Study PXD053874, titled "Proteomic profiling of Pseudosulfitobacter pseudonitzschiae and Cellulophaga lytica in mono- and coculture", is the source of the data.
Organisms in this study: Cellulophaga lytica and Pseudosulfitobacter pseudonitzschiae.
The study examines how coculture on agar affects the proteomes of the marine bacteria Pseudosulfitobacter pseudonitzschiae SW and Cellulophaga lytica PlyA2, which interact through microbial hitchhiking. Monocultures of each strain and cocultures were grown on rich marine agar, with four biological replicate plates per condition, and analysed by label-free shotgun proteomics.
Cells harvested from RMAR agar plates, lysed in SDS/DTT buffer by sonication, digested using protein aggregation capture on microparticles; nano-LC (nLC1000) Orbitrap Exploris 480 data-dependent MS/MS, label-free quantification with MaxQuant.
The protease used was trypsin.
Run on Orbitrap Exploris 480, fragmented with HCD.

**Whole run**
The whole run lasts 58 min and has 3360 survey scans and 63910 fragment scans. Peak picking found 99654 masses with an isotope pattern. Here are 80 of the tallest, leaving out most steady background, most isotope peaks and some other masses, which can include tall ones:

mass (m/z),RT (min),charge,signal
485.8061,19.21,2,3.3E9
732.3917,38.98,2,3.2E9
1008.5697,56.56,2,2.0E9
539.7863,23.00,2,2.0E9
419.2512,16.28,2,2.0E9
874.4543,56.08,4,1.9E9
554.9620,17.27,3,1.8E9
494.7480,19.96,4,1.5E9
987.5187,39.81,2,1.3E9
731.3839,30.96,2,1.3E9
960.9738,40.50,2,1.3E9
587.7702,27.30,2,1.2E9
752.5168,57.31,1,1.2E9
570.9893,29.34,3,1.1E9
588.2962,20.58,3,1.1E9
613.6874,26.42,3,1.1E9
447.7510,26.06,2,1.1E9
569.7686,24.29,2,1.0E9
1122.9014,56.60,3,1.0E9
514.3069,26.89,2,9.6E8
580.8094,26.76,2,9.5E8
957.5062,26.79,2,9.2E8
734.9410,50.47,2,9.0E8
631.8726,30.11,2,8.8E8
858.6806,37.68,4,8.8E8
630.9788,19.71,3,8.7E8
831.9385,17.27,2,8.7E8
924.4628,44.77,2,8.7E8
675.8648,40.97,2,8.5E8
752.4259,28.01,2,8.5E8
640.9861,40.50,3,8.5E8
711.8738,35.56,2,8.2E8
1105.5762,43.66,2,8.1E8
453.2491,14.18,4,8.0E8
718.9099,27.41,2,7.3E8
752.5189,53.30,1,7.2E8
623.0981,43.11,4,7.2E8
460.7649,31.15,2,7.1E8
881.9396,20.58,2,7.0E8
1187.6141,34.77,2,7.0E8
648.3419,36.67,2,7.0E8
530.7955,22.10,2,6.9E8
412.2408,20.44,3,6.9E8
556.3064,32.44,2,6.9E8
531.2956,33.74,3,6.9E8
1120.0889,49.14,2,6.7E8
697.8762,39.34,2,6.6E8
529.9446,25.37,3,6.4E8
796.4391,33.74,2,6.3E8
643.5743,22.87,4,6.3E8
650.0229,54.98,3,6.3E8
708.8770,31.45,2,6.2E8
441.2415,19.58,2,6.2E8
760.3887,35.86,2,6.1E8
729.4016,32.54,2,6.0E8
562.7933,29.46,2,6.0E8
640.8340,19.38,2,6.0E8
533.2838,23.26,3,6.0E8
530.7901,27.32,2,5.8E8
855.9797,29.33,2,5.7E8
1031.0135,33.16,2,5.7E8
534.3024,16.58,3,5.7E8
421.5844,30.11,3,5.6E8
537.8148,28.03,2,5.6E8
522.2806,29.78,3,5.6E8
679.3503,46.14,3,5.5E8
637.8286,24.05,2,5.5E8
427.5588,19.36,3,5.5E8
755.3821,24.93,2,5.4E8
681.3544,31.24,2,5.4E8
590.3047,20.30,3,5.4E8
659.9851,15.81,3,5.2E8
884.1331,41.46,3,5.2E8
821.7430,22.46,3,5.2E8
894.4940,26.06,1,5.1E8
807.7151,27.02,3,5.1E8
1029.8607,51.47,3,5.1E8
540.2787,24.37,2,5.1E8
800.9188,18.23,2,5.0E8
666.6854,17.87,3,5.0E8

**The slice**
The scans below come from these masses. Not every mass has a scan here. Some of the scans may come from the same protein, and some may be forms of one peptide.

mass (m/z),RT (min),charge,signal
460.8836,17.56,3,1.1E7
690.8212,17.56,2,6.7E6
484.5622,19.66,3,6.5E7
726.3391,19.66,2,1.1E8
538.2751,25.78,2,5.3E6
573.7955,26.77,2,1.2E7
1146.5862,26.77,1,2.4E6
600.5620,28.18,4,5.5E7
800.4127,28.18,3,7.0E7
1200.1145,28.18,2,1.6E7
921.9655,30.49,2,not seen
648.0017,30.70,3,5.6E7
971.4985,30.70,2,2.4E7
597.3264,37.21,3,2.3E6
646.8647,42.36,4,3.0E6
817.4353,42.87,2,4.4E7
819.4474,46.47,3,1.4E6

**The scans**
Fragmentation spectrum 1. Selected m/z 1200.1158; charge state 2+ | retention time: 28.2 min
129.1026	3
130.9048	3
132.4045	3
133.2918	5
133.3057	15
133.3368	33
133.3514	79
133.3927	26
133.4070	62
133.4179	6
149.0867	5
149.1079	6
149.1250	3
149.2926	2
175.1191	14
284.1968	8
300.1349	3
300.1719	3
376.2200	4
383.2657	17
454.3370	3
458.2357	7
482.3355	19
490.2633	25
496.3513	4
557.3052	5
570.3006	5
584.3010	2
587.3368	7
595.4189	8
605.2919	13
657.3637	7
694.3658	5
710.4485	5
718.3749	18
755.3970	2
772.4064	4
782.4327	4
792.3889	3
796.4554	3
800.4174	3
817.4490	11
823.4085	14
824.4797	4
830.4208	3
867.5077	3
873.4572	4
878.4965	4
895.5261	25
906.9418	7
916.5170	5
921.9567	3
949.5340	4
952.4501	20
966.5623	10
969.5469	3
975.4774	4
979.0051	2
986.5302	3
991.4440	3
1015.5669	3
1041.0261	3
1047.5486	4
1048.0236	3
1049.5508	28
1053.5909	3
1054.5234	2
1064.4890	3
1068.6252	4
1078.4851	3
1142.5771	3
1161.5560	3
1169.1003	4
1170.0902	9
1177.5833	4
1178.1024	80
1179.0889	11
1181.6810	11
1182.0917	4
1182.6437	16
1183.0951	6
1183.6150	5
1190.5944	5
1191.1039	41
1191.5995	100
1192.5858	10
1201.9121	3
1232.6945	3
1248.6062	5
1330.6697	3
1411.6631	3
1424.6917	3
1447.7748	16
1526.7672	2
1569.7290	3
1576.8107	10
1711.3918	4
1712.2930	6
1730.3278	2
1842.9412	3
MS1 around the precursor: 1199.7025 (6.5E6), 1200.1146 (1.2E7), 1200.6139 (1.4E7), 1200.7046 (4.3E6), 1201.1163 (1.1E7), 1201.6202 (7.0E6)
Candidate peptides:
* TAERVHEEGGTFVLTNAPIAMR - 0.99
Protein: Enoyl-[acyl-carrier-protein] reductase [NADH] (Celly_3288, F0RF88)
Fragment matches: {"1191.5995": "prec-NH3++", "1191.1039": "prec-H2O++", "1049.5508": "y19++", "952.4501": "b8", "1447.7748": "y14", "175.1191": "y1", "823.4085": "b7", "1576.8107": "y15", "906.9418": "b17++", "458.2357": "b4", "587.3368": "y5", "694.3658": "b6", "557.3052": "b5", "570.3006": "y5-NH3", "1047.5486": "b20++", "772.4064": "y7", "873.4572": "y8", "991.4440": "b9-H2O", "921.9567": "y17++", "1232.6945": "y11", "1041.0261": "y19-NH3++", "1842.9412": "y17", "986.5302": "y9", "1526.7672": "b14", "755.3970": "y7-NH3"}

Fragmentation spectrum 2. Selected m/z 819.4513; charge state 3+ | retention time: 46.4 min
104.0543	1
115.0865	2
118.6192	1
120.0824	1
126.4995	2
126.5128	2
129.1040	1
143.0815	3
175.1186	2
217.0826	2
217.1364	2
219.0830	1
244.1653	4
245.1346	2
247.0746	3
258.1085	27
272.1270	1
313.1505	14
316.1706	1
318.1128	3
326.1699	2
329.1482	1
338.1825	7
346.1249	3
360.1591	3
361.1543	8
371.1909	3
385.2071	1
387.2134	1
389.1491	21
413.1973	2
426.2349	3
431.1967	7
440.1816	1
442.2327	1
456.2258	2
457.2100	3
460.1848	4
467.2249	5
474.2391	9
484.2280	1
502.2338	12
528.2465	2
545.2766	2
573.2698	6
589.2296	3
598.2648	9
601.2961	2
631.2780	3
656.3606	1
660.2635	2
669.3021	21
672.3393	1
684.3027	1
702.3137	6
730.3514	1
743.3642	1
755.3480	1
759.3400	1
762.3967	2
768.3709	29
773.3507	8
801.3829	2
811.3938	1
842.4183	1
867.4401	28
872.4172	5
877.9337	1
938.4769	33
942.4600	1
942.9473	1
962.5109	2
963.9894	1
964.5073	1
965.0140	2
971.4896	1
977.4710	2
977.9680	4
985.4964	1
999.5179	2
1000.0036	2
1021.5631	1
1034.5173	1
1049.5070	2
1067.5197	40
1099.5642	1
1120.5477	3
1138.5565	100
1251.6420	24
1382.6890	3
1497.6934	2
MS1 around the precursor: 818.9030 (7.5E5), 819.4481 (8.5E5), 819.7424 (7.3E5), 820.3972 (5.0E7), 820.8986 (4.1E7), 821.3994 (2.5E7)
Candidate peptides:
* ATEILGGKLDFVLHSIGMSVNVR - 0.60
Protein: Enoyl-[acyl-carrier-protein] reductase [NADH] (Celly_3288, F0RF88), if the peptide is right
Fragment matches: {"175.1186": "y1", "965.0140": "y18++", "962.5109": "y9", "762.3967": "y7", "656.3606": "y12++", "104.0543": "imm M", "120.0824": "imm F", "1021.5631": "y19++", "1099.5642": "y10"}
Likely interfering peptide: AADMIAEAVVAMEYR, 2+, precursor 820.40. Ions: b2 143.0815, b3 258.1085, y2 338.1825, b4 389.1491, y3 467.2249, b5 502.2338, b6 573.2698, y4 598.2648, y5 669.3021, b7 702.3137, y6 768.3709, b8 773.3507, y7 867.4401, b9 872.4172, y8 938.4769, b10 971.4896, y9 1067.5197, y10 1138.5565, y11 1251.6420

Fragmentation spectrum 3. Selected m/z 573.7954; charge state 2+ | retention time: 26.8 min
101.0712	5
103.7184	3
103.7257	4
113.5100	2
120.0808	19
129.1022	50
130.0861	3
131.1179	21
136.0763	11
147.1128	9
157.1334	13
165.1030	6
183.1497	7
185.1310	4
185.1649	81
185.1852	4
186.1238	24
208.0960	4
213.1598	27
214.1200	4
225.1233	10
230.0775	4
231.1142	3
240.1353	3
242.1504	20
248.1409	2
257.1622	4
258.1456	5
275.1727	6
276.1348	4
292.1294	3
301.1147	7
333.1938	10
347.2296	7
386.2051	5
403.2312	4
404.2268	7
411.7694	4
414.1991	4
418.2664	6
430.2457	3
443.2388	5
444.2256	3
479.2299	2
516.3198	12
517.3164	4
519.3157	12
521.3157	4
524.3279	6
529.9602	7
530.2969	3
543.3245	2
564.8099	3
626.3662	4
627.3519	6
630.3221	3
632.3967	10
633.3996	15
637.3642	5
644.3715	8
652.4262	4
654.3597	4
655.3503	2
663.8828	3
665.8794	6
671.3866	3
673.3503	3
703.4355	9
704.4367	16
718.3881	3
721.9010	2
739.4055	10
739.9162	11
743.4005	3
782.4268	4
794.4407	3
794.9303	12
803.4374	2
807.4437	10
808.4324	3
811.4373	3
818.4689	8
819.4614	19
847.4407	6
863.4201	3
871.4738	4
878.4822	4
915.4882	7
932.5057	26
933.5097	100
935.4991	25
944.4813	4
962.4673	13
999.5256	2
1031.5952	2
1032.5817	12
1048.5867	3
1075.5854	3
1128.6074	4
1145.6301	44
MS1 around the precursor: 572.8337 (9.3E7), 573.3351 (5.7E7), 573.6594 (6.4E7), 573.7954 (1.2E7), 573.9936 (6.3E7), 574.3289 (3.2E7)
Candidate peptides:
* ALDENSIAWK - 0.90
Protein: Enoyl-[acyl-carrier-protein] reductase [NADH] (Celly_3288, F0RF88)
Fragment matches: {"129.1022": "y1-H2O", "157.1334": "a2", "962.4673": "y8", "333.1938": "y2", "147.1128": "y1", "404.2268": "y3", "847.4407": "y7", "185.1310": "b2", "517.3164": "y4", "718.3881": "y6", "130.0861": "y1-NH3"}

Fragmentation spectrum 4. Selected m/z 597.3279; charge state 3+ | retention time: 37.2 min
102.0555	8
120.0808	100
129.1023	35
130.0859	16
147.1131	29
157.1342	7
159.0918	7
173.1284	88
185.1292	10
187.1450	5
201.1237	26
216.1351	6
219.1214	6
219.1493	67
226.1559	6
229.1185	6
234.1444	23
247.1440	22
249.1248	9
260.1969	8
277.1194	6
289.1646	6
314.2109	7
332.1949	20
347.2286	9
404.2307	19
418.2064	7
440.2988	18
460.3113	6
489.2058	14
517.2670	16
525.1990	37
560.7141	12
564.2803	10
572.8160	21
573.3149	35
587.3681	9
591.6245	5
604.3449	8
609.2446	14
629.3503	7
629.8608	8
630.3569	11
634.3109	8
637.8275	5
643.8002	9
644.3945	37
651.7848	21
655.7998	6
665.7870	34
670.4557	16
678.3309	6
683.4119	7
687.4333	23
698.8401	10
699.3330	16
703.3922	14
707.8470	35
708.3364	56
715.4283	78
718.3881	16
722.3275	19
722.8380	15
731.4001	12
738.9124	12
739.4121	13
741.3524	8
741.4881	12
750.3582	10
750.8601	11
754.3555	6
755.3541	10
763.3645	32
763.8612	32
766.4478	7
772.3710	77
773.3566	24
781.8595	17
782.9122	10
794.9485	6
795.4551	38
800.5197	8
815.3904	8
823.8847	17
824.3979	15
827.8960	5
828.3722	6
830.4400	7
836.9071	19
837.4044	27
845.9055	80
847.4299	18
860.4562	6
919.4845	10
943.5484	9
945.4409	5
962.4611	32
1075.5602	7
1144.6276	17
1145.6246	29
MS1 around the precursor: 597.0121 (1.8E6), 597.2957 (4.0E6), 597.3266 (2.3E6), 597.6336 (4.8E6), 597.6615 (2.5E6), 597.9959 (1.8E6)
Compared with scan 3, this peptide measures about 643.39 Da heavier. The peaks in common include scan 3's y1, y3, y6, y7 and y8.
Candidate peptides:
* RGIIFGALDENSIAWK - 0.99
Protein: Enoyl-[acyl-carrier-protein] reductase [NADH] (Celly_3288, F0RF88)
Fragment matches: {"120.0808": "imm F", "715.4283": "b7", "644.3945": "b6", "129.1023": "y1-H2O", "962.4611": "y8", "147.1131": "y1", "687.4333": "a7", "404.2307": "y3", "847.4299": "y7", "440.2988": "b4", "718.3881": "y6", "130.0859": "y1-NH3", "943.5484": "b9", "587.3681": "b5", "102.0555": "imm E", "604.3449": "y5", "1075.5602": "y9", "159.0918": "imm W", "945.4409": "y8-NH3"}

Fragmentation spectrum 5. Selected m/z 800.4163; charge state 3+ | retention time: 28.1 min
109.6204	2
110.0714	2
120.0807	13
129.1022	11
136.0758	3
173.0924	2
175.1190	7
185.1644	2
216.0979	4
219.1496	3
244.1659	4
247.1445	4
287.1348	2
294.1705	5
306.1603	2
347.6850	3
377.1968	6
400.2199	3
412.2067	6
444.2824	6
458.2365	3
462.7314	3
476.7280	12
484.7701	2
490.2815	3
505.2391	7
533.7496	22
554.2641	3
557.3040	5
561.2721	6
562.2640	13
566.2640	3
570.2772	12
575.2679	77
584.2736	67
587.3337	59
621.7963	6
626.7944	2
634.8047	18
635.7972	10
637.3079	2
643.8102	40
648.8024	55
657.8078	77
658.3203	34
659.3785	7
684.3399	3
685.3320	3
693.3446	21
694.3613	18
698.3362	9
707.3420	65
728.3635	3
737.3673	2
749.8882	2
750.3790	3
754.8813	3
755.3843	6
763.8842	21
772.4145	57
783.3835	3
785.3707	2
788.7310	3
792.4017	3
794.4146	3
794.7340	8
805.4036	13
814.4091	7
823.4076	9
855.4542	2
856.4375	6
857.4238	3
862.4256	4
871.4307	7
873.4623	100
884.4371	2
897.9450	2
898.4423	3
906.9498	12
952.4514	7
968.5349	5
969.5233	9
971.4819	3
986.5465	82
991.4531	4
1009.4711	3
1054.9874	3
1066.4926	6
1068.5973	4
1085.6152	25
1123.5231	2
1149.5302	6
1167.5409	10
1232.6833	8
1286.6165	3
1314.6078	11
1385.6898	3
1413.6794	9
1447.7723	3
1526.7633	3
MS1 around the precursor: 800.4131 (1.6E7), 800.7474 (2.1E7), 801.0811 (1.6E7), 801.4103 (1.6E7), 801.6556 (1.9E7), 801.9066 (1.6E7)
Same neutral mass as scan 1, in a different charge state and at about the same time. Shared peaks include that scan's b17++, y1, y5, y7, y8, y9, y11 and y14.
Candidate peptides:
* TAERVHEEGGTFVLTNAPIAMR - 0.90
Protein: Enoyl-[acyl-carrier-protein] reductase [NADH] (Celly_3288, F0RF88)
Fragment matches: {"873.4623": "y8", "986.5465": "y9", "575.2679": "b11-H2O++", "657.8078": "b12++", "584.2736": "b11++", "707.3420": "b13++", "587.3337": "y5", "772.4145": "y7", "648.8024": "b12-H2O++", "1085.6152": "y10", "533.7496": "b10++", "763.8842": "b14++", "694.3613": "b6", "805.4036": "b7-H2O", "120.0807": "imm F", "476.7280": "b8++", "906.9498": "b17++", "1314.6078": "b12", "1167.5409": "b11", "698.3362": "b13-H2O++", "1413.6794": "b13", "969.5233": "y9-NH3", "823.4076": "b7", "1232.6833": "y11", "794.7340": "prec-NH3+++", "505.2391": "b9++", "952.4514": "b8", "814.4091": "b15++", "175.1190": "y1", "871.4307": "b16++", "1066.4926": "b10", "412.2067": "b7++", "856.4375": "y8-NH3", "1149.5302": "b11-H2O", "755.3843": "y7-NH3", "377.1968": "y3", "557.3040": "b5", "968.5349": "y9-H2O", "294.1705": "y5++", "216.0979": "internal TN", "862.4256": "b16-H2O++", "991.4531": "b9-H2O", "1068.5973": "y10-NH3", "247.1445": "internal FV", "1385.6898": "a13", "219.1496": "internal FV-CO", "1286.6165": "a12", "794.4146": "prec-H2O+++", "1009.4711": "b9", "754.8813": "b14-H2O++", "1526.7633": "b14", "458.2365": "b4", "898.4423": "b17-NH3++", "490.2815": "y4", "347.6850": "b6++", "400.2199": "internal LTNA", "1447.7723": "y14", "306.1603": "y2", "287.1348": "internal TNA", "110.0714": "imm H", "897.9450": "b17-H2O++", "855.4542": "y8-H2O", "484.7701": "y9-H2O++", "173.0924": "b2"}

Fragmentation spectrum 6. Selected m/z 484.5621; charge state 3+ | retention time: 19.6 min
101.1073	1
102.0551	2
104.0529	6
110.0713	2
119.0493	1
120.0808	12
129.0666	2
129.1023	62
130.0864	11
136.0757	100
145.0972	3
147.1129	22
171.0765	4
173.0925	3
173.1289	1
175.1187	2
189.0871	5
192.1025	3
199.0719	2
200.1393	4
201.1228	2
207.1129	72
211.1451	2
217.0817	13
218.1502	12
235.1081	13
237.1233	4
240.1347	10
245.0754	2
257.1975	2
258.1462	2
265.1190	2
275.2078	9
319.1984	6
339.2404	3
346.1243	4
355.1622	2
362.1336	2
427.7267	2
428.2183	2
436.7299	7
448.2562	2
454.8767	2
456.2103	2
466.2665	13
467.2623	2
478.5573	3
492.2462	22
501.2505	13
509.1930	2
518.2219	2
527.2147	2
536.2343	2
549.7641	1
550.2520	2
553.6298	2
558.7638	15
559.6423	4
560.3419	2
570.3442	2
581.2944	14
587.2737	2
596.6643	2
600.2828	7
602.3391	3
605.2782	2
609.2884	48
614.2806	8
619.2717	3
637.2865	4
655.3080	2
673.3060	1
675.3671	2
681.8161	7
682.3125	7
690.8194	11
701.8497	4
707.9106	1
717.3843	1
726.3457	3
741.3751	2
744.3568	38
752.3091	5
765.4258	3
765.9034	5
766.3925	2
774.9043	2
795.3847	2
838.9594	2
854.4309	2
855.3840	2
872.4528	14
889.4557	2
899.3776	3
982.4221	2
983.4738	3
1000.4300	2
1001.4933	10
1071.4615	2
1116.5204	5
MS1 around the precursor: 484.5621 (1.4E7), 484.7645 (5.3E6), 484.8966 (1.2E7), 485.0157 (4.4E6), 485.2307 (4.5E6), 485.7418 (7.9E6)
Candidate peptides:
* AYTDEKYDFTAK - 0.99
Protein: Enoyl-[acyl-carrier-protein] reductase [NADH] (Celly_3288, F0RF88)
Fragment matches: {"136.0757": "imm Y", "207.1129": "a2", "129.1023": "y1-H2O", "609.2884": "y10++", "744.3568": "y6", "492.2462": "y8-H2O++", "147.1129": "y1", "558.7638": "y9++", "872.4528": "y7", "581.2944": "y5", "466.2665": "y4", "235.1081": "b2", "501.2505": "y8++", "217.0817": "internal TD", "120.0808": "imm F", "218.1502": "y2", "130.0864": "y1-NH3", "690.8194": "y11++", "1001.4933": "y8", "240.1347": "internal EK-H2O", "682.3125": "y11-NH3++", "600.2828": "y10-H2O++", "681.8161": "y11-H2O++", "436.7299": "y7++", "319.1984": "y3", "1116.5204": "y9", "189.0871": "internal TD-CO", "346.1243": "internal TDE", "237.1233": "internal YT-CO", "200.1393": "y2-H2O", "726.3457": "y6-H2O", "145.0972": "internal TA-CO", "478.5573": "prec-H2O+++", "173.0925": "internal TA", "550.2520": "y9-NH3++", "258.1462": "internal EK", "102.0551": "imm E", "527.2147": "internal YDFT", "201.1228": "y2-NH3", "265.1190": "internal YT", "245.0754": "internal DE", "428.2183": "y7-NH3++", "199.0719": "internal TD-H2O", "448.2562": "y4-H2O", "536.2343": "internal DEKY", "427.7267": "y7-H2O++", "549.7641": "y9-H2O++", "101.1073": "imm K"}

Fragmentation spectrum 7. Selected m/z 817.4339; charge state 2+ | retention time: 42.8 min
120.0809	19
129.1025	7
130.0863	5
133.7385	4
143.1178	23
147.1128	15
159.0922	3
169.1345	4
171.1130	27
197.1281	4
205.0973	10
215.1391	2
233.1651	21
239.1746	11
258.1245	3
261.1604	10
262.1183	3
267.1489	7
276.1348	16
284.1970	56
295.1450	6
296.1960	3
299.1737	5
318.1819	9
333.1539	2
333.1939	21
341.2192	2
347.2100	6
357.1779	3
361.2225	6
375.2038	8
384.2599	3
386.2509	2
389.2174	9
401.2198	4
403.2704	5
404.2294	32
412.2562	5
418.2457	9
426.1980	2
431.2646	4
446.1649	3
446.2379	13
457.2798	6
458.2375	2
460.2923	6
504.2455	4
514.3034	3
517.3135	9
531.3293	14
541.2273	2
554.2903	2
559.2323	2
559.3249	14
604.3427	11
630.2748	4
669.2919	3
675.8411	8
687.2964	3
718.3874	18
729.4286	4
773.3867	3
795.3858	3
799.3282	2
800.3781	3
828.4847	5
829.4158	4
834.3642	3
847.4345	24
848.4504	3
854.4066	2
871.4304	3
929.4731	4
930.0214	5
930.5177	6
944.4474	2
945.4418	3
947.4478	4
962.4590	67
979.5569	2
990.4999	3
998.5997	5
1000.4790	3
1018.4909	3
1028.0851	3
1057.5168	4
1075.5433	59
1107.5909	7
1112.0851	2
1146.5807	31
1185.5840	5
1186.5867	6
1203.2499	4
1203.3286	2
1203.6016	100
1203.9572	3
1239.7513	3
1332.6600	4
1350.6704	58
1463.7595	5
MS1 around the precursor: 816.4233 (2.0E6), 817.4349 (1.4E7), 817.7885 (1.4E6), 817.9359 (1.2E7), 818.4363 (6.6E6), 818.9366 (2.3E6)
Compared with scan 4, this peptide measures about 156.11 Da lighter. Recurring here: that scan's y1, y3, y5, y6, y7, y8 and y9. Shifted by that mass: scan 4's b4 to 284.1970 (b3 here), b5 to 431.2646 (b4 here), b7 to 559.3249 (b6 here).
Candidate peptides:
* GIIFGALDENSIAWK - 0.99
Protein: Enoyl-[acyl-carrier-protein] reductase [NADH] (Celly_3288, F0RF88)
Fragment matches: {"1203.6016": "y11", "962.4590": "y8", "1075.5433": "y9", "1350.6704": "y12", "284.1970": "b3", "404.2294": "y3", "1146.5807": "y10", "171.1130": "b2", "847.4345": "y7", "143.1178": "a2", "333.1939": "y2", "233.1651": "internal IF-CO", "120.0809": "imm F", "718.3874": "y6", "276.1348": "internal FGA", "147.1128": "y1", "531.3293": "a6", "559.3249": "b6", "604.3427": "y5", "205.0973": "internal FG", "261.1604": "internal IF", "318.1819": "internal IFG", "517.3135": "y4", "389.2174": "internal IFGA", "675.8411": "y12++", "129.1025": "y1-H2O", "1186.5867": "y11-H2O isotope", "1463.7595": "y13", "403.2704": "a4", "130.0863": "y1-NH3", "1185.5840": "y11-H2O", "829.4158": "y7-H2O", "1332.6600": "y12-H2O", "431.2646": "b4", "357.1779": "internal GALD", "258.1245": "internal AW", "159.0922": "imm W", "944.4474": "y8-H2O", "458.2375": "internal SIAW"}

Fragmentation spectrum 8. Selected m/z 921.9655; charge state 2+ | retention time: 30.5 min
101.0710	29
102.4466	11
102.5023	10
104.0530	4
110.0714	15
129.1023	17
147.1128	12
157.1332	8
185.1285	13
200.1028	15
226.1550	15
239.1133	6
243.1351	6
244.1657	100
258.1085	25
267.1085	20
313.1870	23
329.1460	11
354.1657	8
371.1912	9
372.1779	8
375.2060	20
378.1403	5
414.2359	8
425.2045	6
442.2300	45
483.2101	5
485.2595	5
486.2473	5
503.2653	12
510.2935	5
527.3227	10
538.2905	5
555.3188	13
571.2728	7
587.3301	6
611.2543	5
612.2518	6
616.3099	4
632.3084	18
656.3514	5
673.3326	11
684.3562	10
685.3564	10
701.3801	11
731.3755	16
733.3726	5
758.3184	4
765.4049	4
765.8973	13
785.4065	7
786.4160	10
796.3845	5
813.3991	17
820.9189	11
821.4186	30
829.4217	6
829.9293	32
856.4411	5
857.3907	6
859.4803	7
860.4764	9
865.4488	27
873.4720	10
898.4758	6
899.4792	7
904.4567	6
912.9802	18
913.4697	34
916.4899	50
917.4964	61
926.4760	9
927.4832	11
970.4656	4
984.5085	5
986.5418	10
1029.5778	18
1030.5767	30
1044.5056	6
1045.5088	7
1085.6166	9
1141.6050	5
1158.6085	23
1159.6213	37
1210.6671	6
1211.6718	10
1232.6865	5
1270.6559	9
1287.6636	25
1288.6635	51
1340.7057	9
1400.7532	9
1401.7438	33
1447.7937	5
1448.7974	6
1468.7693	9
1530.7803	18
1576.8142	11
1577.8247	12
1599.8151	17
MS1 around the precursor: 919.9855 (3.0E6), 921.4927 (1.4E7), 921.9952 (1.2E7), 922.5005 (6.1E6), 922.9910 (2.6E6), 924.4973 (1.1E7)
Relative to scan 1, this peptide measures about 556.30 Da lighter. Recurring here: that scan's y5, y8, y9, y11, y14 and y15. Shifted by that mass: that scan's b7 to 267.1085 (b2 here), b14 to 970.4656 (b9 here).
Candidate peptides:
* HEEGGTFVLTNAPIAMR - 0.90
Protein: Enoyl-[acyl-carrier-protein] reductase [NADH] (Celly_3288, F0RF88)
Fragment matches: {"267.1085": "b2", "110.0714": "imm H", "1577.8247": "y15 isotope", "1576.8142": "y15", "986.5418": "y9", "873.4720": "y8", "1085.6166": "y10", "1448.7974": "y14 isotope", "587.3301": "y5", "239.1133": "a2", "857.3907": "b8", "1447.7937": "y14", "1232.6865": "y11", "856.4411": "y8-NH3", "378.1403": "b3-H2O", "485.2595": "y9-NH3++", "970.4656": "b9", "758.3184": "b7", "104.0530": "imm M"}

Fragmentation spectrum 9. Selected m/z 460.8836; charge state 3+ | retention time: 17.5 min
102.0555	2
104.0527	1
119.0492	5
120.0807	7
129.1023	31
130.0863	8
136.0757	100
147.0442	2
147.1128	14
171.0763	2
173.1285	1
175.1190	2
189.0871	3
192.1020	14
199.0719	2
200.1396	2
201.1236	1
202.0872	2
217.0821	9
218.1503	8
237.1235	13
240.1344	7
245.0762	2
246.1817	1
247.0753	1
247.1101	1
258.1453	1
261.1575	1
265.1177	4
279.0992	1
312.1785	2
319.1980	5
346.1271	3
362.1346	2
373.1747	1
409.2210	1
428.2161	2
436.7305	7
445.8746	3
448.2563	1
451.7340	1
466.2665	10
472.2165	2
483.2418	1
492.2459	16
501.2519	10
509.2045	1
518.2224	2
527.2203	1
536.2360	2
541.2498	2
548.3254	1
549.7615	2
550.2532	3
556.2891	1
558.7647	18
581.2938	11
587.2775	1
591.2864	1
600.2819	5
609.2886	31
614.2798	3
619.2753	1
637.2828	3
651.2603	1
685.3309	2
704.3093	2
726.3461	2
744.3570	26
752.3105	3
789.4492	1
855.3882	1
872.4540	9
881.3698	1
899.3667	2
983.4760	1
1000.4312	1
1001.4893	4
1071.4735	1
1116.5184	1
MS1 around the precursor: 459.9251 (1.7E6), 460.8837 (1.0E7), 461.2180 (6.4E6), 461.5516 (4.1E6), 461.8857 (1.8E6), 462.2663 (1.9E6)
Relative to scan 6, this peptide measures about 71.04 Da lighter. Recurring here: that scan's y6, y7, y7++, y8, y8++, y9, y9++ and y10++.
Candidate peptides:
* YTDEKYDFTAK - 0.99
Protein: Enoyl-[acyl-carrier-protein] reductase [NADH] (Celly_3288, F0RF88)
Fragment matches: {"136.0757": "imm Y", "129.1023": "y1-H2O", "609.2886": "y10++", "744.3570": "y6", "558.7647": "y9++", "492.2459": "y8-H2O++", "147.1128": "y1", "237.1235": "a2", "581.2938": "y5", "501.2519": "y8++", "466.2665": "y4", "217.0821": "internal TD", "872.4540": "y7", "218.1503": "y2", "130.0863": "y1-NH3", "240.1344": "internal EK-H2O", "120.0807": "imm F", "436.7305": "y7++", "600.2819": "y10-H2O++", "319.1980": "y3", "1001.4893": "y8", "265.1177": "b2", "550.2532": "y9-NH3++", "189.0871": "internal TD-CO", "346.1271": "internal TDE", "637.2828": "b5", "549.7615": "y9-H2O++", "428.2161": "y7-NH3++", "200.1396": "y2-H2O", "199.0719": "internal TD-H2O", "726.3461": "y6-H2O", "102.0555": "imm E", "536.2360": "internal DEKY", "245.0762": "internal DE", "362.1346": "b3-H2O", "258.1453": "internal EK", "247.1101": "b2-H2O", "448.2563": "y4-H2O", "619.2753": "b5-H2O", "201.1236": "y2-NH3", "983.4760": "y8-H2O", "1116.5184": "y9", "373.1747": "internal DEK", "279.0992": "internal YD"}

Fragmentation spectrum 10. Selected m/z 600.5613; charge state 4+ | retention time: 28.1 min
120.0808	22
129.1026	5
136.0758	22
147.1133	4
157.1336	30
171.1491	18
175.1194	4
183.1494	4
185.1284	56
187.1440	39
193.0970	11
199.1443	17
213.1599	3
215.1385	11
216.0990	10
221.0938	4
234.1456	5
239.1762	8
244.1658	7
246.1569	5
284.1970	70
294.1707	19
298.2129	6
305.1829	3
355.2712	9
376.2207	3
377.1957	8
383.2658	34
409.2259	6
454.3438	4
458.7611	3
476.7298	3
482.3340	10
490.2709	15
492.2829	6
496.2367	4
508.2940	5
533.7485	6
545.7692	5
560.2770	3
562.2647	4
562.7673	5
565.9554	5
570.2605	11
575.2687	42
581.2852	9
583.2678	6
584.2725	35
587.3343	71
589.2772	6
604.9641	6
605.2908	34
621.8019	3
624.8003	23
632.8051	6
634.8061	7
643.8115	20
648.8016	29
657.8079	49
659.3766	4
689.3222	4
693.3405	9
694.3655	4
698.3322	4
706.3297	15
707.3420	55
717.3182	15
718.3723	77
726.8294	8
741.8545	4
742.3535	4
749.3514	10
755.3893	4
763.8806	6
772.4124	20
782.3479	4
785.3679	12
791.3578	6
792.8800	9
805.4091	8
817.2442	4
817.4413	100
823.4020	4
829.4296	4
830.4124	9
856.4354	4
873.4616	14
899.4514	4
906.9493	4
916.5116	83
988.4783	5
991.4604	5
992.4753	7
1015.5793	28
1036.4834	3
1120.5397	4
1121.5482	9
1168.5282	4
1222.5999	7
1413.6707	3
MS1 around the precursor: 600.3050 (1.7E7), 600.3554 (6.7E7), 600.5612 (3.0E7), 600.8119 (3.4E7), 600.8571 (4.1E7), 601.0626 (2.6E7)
Same neutral mass as scan 1, in a different charge state and at about the same time. Shared peaks include that scan's b6, b7, b17++, y1, y5, y7 and y8.
Candidate peptides:
* TAERVHEEGGTFVLTNAPIAMR - 0.99
Protein: Enoyl-[acyl-carrier-protein] reductase [NADH] (Celly_3288, F0RF88)
Fragment matches: {"587.3343": "y5", "707.3420": "b13++", "657.8079": "b12++", "575.2687": "b11-H2O++", "584.2725": "b11++", "648.8016": "b12-H2O++", "120.0808": "imm F", "772.4124": "y7", "294.1707": "y5++", "490.2709": "y4", "873.4616": "y8", "216.0990": "internal GGT", "581.2852": "b16+++", "377.1957": "y3", "533.7485": "b10++", "604.9641": "b17+++", "763.8806": "b14++", "991.4604": "b9-H2O", "175.1194": "y1", "496.2367": "b9-H2O++", "856.4354": "y8-NH3", "694.3655": "b6", "906.9493": "b17++", "755.3893": "y7-NH3", "698.3322": "b13-H2O++", "823.4020": "b7", "1413.6707": "b13", "476.7298": "b8++"}
Likely interfering peptide: ALVVVLDNAASK, 2+, precursor 600.36. Ions: y1 147.1133, b2 185.1284, y2 234.1456, b3 284.1970, y3 305.1829, y4 376.2207, b4 383.2658, b5 482.3340, y6 605.2908, y7 718.3723, y8 817.4413, y9 916.5116, y10 1015.5793

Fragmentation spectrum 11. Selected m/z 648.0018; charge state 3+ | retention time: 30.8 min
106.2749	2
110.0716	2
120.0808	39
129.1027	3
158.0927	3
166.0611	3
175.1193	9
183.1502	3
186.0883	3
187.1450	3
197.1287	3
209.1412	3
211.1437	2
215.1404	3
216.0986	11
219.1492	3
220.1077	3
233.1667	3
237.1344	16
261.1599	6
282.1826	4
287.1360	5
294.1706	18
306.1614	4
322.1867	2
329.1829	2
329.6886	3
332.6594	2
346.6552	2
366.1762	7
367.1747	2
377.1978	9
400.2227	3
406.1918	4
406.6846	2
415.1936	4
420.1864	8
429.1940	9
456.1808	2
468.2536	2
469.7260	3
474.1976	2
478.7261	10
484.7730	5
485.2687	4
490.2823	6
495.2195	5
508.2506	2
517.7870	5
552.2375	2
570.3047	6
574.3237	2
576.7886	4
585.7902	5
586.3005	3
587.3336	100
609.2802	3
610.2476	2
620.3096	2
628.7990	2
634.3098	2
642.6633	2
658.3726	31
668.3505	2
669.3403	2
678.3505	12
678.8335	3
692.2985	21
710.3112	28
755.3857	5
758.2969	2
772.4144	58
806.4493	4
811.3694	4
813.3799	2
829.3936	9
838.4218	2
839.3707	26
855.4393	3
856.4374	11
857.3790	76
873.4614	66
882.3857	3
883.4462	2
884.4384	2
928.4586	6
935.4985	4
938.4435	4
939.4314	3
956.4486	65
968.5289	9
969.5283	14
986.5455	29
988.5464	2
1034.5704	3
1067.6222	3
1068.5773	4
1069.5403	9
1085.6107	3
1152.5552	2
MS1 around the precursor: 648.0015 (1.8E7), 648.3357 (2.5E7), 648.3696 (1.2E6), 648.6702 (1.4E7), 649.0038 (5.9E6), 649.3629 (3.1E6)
Against scan 8, the neutral mass is about 99.07 Da heavier. Shared peaks include scan 8's y5, y8, y9 and y10. Shifted by that mass: scan 8's b2 to 366.1762 (b3 here), b7 to 857.3790 (b8 here), b8 to 956.4486 (b9 here), b9 to 1069.5403 (b10 here).
Candidate peptides:
* VHEEGGTFVLTNAPIAMR - 0.99
Protein: Enoyl-[acyl-carrier-protein] reductase [NADH] (Celly_3288, F0RF88)
Fragment matches: {"587.3336": "y5", "857.3790": "b8", "873.4614": "y8", "956.4486": "b9", "772.4144": "y7", "120.0808": "imm F", "658.3726": "y6", "986.5455": "y9", "710.3112": "b7", "839.3707": "b8-H2O", "692.2985": "b7-H2O", "294.1706": "y5++", "237.1344": "b2", "969.5283": "y9-NH3", "216.0986": "internal TN", "856.4374": "y8-NH3", "478.7261": "b9++", "175.1193": "y1", "1069.5403": "b10", "377.1978": "y3", "429.1940": "b8++", "968.5289": "y9-H2O", "420.1864": "b8-H2O++", "366.1762": "b3", "928.4586": "a9", "490.2823": "y4", "570.3047": "y5-NH3", "287.1360": "internal TNA", "495.2195": "b4", "755.3857": "y7-NH3", "484.7730": "y9-H2O++", "585.7902": "b11++", "938.4435": "b9-H2O", "1068.5773": "y10-NH3", "576.7886": "b11-H2O++", "306.1614": "y2", "485.2687": "y9-NH3++", "282.1826": "internal API", "215.1404": "internal LT", "209.1412": "a2", "187.1450": "internal LT-CO", "158.0927": "y1-NH3", "183.1502": "internal PI-CO", "1085.6107": "y10", "197.1287": "internal LT-H2O", "329.6886": "y6++", "186.0883": "internal NA", "469.7260": "b9-H2O++", "884.4384": "b17++", "110.0716": "imm H", "329.1829": "internal LTN", "346.6552": "b7-H2O++", "211.1437": "internal PI", "552.2375": "b5"}

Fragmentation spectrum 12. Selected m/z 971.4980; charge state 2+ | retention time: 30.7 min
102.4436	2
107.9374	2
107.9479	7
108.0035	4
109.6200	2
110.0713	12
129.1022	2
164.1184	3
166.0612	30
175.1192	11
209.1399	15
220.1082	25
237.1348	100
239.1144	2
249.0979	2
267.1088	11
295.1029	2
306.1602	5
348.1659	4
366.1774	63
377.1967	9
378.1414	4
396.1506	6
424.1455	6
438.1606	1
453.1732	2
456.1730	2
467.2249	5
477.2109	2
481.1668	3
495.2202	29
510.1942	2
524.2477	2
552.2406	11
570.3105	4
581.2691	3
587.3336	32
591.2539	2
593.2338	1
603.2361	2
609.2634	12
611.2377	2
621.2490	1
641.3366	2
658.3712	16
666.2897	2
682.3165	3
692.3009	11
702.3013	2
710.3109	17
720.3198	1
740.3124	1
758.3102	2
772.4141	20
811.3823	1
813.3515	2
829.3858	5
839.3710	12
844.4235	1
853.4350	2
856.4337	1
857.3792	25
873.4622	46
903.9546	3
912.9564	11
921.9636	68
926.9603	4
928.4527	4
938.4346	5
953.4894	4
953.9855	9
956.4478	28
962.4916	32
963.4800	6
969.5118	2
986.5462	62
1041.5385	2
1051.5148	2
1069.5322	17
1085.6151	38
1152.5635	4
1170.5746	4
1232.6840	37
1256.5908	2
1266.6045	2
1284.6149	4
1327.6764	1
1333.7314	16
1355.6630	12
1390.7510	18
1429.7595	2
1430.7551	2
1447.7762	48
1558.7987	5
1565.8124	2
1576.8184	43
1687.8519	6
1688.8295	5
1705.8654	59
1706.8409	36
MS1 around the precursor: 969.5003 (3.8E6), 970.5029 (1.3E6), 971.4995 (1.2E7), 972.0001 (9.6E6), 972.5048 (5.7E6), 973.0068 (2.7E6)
Same neutral mass as scan 11, at another charge and at about the same time. Recurring here: that scan's y2, y3, y5, y6, y7, y8, y9 and y10.
Candidate peptides:
* VHEEGGTFVLTNAPIAMR - 0.99
Protein: Enoyl-[acyl-carrier-protein] reductase [NADH] (Celly_3288, F0RF88)
Fragment matches: {"237.1348": "b2", "921.9636": "y17++", "366.1774": "b3", "986.5462": "y9", "1705.8654": "y16", "1447.7762": "y14", "873.4622": "y8", "1576.8184": "y15", "1085.6151": "y10", "1232.6840": "y11", "587.3336": "y5", "962.4916": "prec-H2O++", "495.2202": "b4", "956.4478": "b9", "857.3792": "b8", "772.4141": "y7", "1390.7510": "y13", "710.3109": "b7", "1069.5322": "b10", "658.3712": "y6", "1333.7314": "y12", "209.1399": "a2", "110.0713": "imm H", "609.2634": "b6", "1355.6630": "b13", "839.3710": "b8-H2O", "912.9564": "y17-H2O++", "692.3009": "b7-H2O", "552.2406": "b5", "267.1088": "internal HE", "175.1192": "y1", "377.1967": "y3", "1687.8519": "y16-H2O", "396.1506": "internal HEE", "829.3858": "a8", "938.4346": "b9-H2O", "1558.7987": "y15-H2O", "467.2249": "a4", "306.1602": "y2", "1688.8295": "y16-NH3", "1284.6149": "b12", "1170.5746": "b11", "928.4527": "a9", "348.1659": "b3-H2O", "378.1414": "internal HEE-H2O", "1152.5635": "b11-H2O", "570.3105": "y5-NH3", "581.2691": "a6", "682.3165": "a7", "591.2539": "b6-H2O", "853.4350": "y16++", "1430.7551": "y14-NH3", "1266.6045": "b12-H2O", "1051.5148": "b10-H2O", "1041.5385": "a10", "524.2477": "a5", "453.1732": "internal HEEG", "477.2109": "b4-H2O", "249.0979": "internal HE-H2O", "1429.7595": "y14-H2O", "969.5118": "y9-NH3", "239.1144": "internal HE-CO", "856.4337": "y8-NH3", "844.4235": "y16-H2O++"}

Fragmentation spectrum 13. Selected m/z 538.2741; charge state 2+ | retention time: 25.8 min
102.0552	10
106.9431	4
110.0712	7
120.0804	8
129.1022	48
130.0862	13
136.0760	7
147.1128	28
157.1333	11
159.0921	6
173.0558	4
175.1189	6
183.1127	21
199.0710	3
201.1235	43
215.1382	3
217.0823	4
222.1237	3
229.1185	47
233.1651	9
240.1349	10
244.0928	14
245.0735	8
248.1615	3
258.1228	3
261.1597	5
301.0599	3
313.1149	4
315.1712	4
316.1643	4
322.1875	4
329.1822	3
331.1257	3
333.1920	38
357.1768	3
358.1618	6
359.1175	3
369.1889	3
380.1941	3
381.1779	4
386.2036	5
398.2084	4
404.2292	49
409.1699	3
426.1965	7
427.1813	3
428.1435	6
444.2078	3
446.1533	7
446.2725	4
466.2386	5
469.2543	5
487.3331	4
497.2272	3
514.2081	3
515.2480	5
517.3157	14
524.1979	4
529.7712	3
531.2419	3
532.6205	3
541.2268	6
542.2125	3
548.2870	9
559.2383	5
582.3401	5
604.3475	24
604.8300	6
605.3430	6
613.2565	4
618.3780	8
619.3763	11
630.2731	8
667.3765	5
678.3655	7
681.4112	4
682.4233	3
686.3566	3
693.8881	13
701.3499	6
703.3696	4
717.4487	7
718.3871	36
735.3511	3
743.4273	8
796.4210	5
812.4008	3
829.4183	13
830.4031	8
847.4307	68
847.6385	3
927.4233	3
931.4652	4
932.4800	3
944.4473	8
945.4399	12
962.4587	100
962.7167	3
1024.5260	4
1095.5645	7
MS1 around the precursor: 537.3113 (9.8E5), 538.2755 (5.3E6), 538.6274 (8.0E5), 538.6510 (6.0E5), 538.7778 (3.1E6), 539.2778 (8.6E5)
Against scan 3, the neutral mass is about 71.04 Da lighter. Recurring here: that scan's y1, y2, y3, y4, y6, y7 and y8.
Candidate peptides:
* LDENSIAWK - 0.99
Protein: Enoyl-[acyl-carrier-protein] reductase [NADH] (Celly_3288, F0RF88)
Fragment matches: {"962.4587": "y8", "847.4307": "y7", "404.2292": "y3", "129.1022": "y1-H2O", "229.1185": "b2", "201.1235": "a2", "333.1920": "y2", "718.3871": "y6", "147.1128": "y1", "604.3475": "y5", "517.3157": "y4", "244.0928": "internal EN", "130.0862": "y1-NH3", "829.4183": "y7-H2O", "945.4399": "y8-NH3", "102.0552": "imm E", "944.4473": "y8-H2O", "830.4031": "y7-NH3", "446.1533": "internal DENS", "159.0921": "imm W", "358.1618": "b3", "541.2268": "b5-H2O", "559.2383": "b5", "386.2036": "internal NSIA", "313.1149": "internal ENS-H2O", "316.1643": "y2-NH3", "258.1228": "internal AW", "531.2419": "a5", "359.1175": "internal DEN", "444.2078": "internal ENSI", "331.1257": "internal ENS", "542.2125": "b5-NH3"}

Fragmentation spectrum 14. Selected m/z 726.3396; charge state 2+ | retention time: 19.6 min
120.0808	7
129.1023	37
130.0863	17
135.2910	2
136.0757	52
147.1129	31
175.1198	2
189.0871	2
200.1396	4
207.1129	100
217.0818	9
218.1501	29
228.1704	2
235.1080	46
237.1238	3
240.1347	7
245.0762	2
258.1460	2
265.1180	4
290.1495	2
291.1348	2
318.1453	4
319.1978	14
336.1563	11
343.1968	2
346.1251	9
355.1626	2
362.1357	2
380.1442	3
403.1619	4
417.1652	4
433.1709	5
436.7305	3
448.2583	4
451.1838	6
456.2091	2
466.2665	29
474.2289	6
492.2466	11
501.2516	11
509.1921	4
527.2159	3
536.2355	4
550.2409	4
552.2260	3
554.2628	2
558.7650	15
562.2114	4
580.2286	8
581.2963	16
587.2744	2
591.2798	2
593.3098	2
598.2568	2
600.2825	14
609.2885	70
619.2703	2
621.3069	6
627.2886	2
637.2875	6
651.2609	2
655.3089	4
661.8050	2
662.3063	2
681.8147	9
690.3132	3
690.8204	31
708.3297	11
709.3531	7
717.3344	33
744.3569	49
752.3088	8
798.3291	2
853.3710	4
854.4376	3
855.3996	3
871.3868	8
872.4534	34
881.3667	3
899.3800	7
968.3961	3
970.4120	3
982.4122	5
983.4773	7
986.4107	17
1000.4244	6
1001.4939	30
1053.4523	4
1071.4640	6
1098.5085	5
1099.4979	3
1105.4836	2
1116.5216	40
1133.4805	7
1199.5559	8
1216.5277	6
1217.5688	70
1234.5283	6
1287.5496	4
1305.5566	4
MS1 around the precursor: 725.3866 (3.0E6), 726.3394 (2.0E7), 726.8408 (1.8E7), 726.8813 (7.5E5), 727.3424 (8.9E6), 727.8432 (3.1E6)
Same neutral mass as scan 6, at another charge and at about the same time. Shared peaks include scan 6's y7, y7++, y8, y8++, y9, y9++, y10++ and y11++.
Candidate peptides:
* AYTDEKYDFTAK - 0.99
Protein: Enoyl-[acyl-carrier-protein] reductase [NADH] (Celly_3288, F0RF88)
Fragment matches: {"207.1129": "a2", "609.2885": "y10++", "1217.5688": "y10", "136.0757": "imm Y", "744.3569": "y6", "235.1080": "b2", "1116.5216": "y9", "129.1023": "y1-H2O", "872.4534": "y7", "717.3344": "prec-H2O++", "147.1129": "y1", "690.8204": "y11++", "1001.4939": "y8", "466.2665": "y4", "218.1501": "y2", "986.4107": "b8", "130.0863": "y1-NH3", "581.2963": "y5", "558.7650": "y9++", "319.1978": "y3", "600.2825": "y10-H2O++", "492.2466": "y8-H2O++", "501.2516": "y8++", "336.1563": "b3", "217.0818": "internal TD", "346.1251": "internal TDE", "681.8147": "y11-H2O++", "871.3868": "b7", "1199.5559": "y10-H2O", "580.2286": "b5", "240.1347": "internal EK-H2O", "120.0808": "imm F", "1133.4805": "b9", "983.4773": "y8-H2O", "451.1838": "b4", "1234.5283": "b10", "1216.5277": "b10-H2O", "1098.5085": "y9-H2O", "433.1709": "b4-H2O", "200.1396": "y2-H2O", "562.2114": "b5-H2O", "853.3710": "b7-H2O", "1305.5566": "b11", "448.2583": "y4-H2O", "318.1453": "b3-H2O", "265.1180": "internal YT", "536.2355": "internal DEKY", "1287.5496": "b11-H2O", "509.1921": "internal YTDE", "380.1442": "internal YTD", "1099.4979": "y9-NH3", "854.4376": "y7-H2O", "237.1238": "internal YT-CO", "527.2159": "internal YDFT", "968.3961": "b8-H2O", "690.3132": "b6-H2O", "436.7305": "y7++", "258.1460": "internal EK", "189.0871": "internal TD-CO", "245.0762": "internal DE", "554.2628": "internal KYDF", "362.1357": "internal YTD-H2O", "1105.4836": "a9"}

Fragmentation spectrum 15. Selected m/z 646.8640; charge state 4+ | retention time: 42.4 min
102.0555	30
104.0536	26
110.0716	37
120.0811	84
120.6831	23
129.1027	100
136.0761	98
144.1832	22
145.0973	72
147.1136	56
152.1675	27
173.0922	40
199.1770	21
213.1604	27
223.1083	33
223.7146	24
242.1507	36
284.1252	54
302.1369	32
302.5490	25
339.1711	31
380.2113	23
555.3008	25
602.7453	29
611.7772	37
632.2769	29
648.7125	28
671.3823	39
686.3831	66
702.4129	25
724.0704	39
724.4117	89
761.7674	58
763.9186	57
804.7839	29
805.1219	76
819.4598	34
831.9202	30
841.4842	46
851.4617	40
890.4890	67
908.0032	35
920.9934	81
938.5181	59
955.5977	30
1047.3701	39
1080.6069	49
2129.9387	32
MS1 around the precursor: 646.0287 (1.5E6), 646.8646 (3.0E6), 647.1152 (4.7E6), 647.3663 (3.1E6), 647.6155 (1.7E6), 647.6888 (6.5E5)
Candidate peptides:
* ATEILGGKLDFVLHSIGMSVNVRK - 0.90
Protein: Enoyl-[acyl-carrier-protein] reductase [NADH] (Celly_3288, F0RF88)
Fragment matches: {"129.1027": "y1-H2O", "120.0811": "imm F", "805.1219": "y22+++ isotope", "145.0973": "a2", "890.4890": "y8", "686.3831": "y19+++", "761.7674": "y21+++", "147.1136": "y1", "284.1252": "b3-H2O", "851.4617": "y15++", "173.0922": "b2", "724.0704": "y20+++", "110.0716": "imm H", "908.0032": "y16++", "302.1369": "b3", "102.0555": "imm E", "804.7839": "y22+++", "104.0536": "imm M", "702.4129": "y6"}

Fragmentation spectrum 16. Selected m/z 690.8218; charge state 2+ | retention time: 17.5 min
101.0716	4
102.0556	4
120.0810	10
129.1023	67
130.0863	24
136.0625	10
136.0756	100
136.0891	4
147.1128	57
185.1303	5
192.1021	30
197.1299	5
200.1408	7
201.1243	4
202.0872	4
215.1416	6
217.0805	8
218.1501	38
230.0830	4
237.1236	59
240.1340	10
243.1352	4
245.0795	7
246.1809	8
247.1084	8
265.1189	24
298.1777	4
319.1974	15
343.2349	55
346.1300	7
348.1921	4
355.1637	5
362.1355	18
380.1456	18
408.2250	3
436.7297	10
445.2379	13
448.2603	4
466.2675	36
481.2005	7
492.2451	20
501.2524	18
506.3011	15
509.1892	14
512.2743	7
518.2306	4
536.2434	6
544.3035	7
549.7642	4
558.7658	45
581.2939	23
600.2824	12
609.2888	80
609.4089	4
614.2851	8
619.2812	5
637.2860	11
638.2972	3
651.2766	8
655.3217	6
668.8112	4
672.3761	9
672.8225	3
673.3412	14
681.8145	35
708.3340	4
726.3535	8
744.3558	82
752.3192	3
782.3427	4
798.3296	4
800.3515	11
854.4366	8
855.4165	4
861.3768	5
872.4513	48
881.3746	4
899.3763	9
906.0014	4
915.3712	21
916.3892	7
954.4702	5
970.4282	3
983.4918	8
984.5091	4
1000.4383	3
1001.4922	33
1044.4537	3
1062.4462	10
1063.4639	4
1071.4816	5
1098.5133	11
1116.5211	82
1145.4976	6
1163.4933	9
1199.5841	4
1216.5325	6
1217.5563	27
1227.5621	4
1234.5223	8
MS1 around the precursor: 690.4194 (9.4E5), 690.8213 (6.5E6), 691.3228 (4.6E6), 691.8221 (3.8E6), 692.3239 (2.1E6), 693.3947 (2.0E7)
Same neutral mass as scan 9, at another charge and at about the same time. Shared peaks include that scan's y6, y7, y7++, y8, y8++, y9, y9++ and y10++.
Candidate peptides:
* YTDEKYDFTAK - 0.99
Protein: Enoyl-[acyl-carrier-protein] reductase [NADH] (Celly_3288, F0RF88)
Fragment matches: {"136.0756": "imm Y", "744.3558": "y6", "1116.5211": "y9", "609.2888": "y10++", "129.1023": "y1-H2O", "237.1236": "a2", "147.1128": "y1", "872.4513": "y7", "558.7658": "y9++", "218.1501": "y2", "466.2675": "y4", "681.8145": "prec-H2O++", "1001.4922": "y8", "1217.5563": "y10", "265.1189": "b2", "130.0863": "y1-NH3", "581.2939": "y5", "915.3712": "b7", "492.2451": "y8-H2O++", "501.2524": "y8++", "362.1355": "b3-H2O", "380.1456": "b3", "319.1974": "y3", "509.1892": "b4", "600.2824": "y10-H2O++", "637.2860": "b5", "800.3515": "b6", "1098.5133": "y9-H2O", "1062.4462": "b8", "436.7297": "y7++", "120.0810": "imm F", "1163.4933": "b9", "726.3535": "y6-H2O", "854.4366": "y7-H2O", "983.4918": "y8-H2O", "247.1084": "b2-H2O", "217.0805": "internal TD", "1234.5223": "b10", "200.1408": "y2-H2O", "245.0795": "internal DE", "448.2603": "y4-H2O", "782.3427": "b6-H2O", "549.7642": "y9-H2O++", "201.1243": "y2-NH3", "855.4165": "y7-NH3", "102.0556": "imm E"}

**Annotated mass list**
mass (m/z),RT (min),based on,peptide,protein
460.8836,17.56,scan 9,YTDEKYDFTAK,Enoyl-[acyl-carrier-protein] reductase [NADH] (F0RF88)
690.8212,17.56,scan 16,YTDEKYDFTAK,Enoyl-[acyl-carrier-protein] reductase [NADH] (F0RF88)
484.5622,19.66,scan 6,AYTDEKYDFTAK,Enoyl-[acyl-carrier-protein] reductase [NADH] (F0RF88)
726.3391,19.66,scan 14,AYTDEKYDFTAK,Enoyl-[acyl-carrier-protein] reductase [NADH] (F0RF88)
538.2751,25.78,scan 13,LDENSIAWK,Enoyl-[acyl-carrier-protein] reductase [NADH] (F0RF88)
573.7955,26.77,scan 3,ALDENSIAWK,Enoyl-[acyl-carrier-protein] reductase [NADH] (F0RF88)
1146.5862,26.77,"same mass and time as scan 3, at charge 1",ALDENSIAWK,Enoyl-[acyl-carrier-protein] reductase [NADH] (F0RF88)
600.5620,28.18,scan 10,TAERVHEEGGTFVLTNAPIAMR,Enoyl-[acyl-carrier-protein] reductase [NADH] (F0RF88)
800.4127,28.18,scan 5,TAERVHEEGGTFVLTNAPIAMR,Enoyl-[acyl-carrier-protein] reductase [NADH] (F0RF88)
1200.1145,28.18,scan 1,TAERVHEEGGTFVLTNAPIAMR,Enoyl-[acyl-carrier-protein] reductase [NADH] (F0RF88)
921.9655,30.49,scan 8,HEEGGTFVLTNAPIAMR,Enoyl-[acyl-carrier-protein] reductase [NADH] (F0RF88)
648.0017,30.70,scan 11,VHEEGGTFVLTNAPIAMR,Enoyl-[acyl-carrier-protein] reductase [NADH] (F0RF88)
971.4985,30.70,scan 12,VHEEGGTFVLTNAPIAMR,Enoyl-[acyl-carrier-protein] reductase [NADH] (F0RF88)
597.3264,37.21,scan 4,RGIIFGALDENSIAWK,Enoyl-[acyl-carrier-protein] reductase [NADH] (F0RF88)
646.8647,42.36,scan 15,ATEILGGKLDFVLHSIGMSVNVRK,Enoyl-[acyl-carrier-protein] reductase [NADH] (F0RF88)
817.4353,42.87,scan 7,GIIFGALDENSIAWK,Enoyl-[acyl-carrier-protein] reductase [NADH] (F0RF88)
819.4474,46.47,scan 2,ATEILGGKLDFVLHSIGMSVNVR (uncertain),"Enoyl-[acyl-carrier-protein] reductase [NADH] (F0RF88), if the peptide is right"

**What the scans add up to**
- Scans 1, 3, 4, 5, 6, 7, 8, 9, 10, 11, 12, 13, 14, 15 and 16: 10 peptides of Enoyl-[acyl-carrier-protein] reductase [NADH] (Celly_3288, F0RF88). These scans cover residues 10-47, 80-103 and 106-117 of its 271 residues. Scan 2 may belong here too.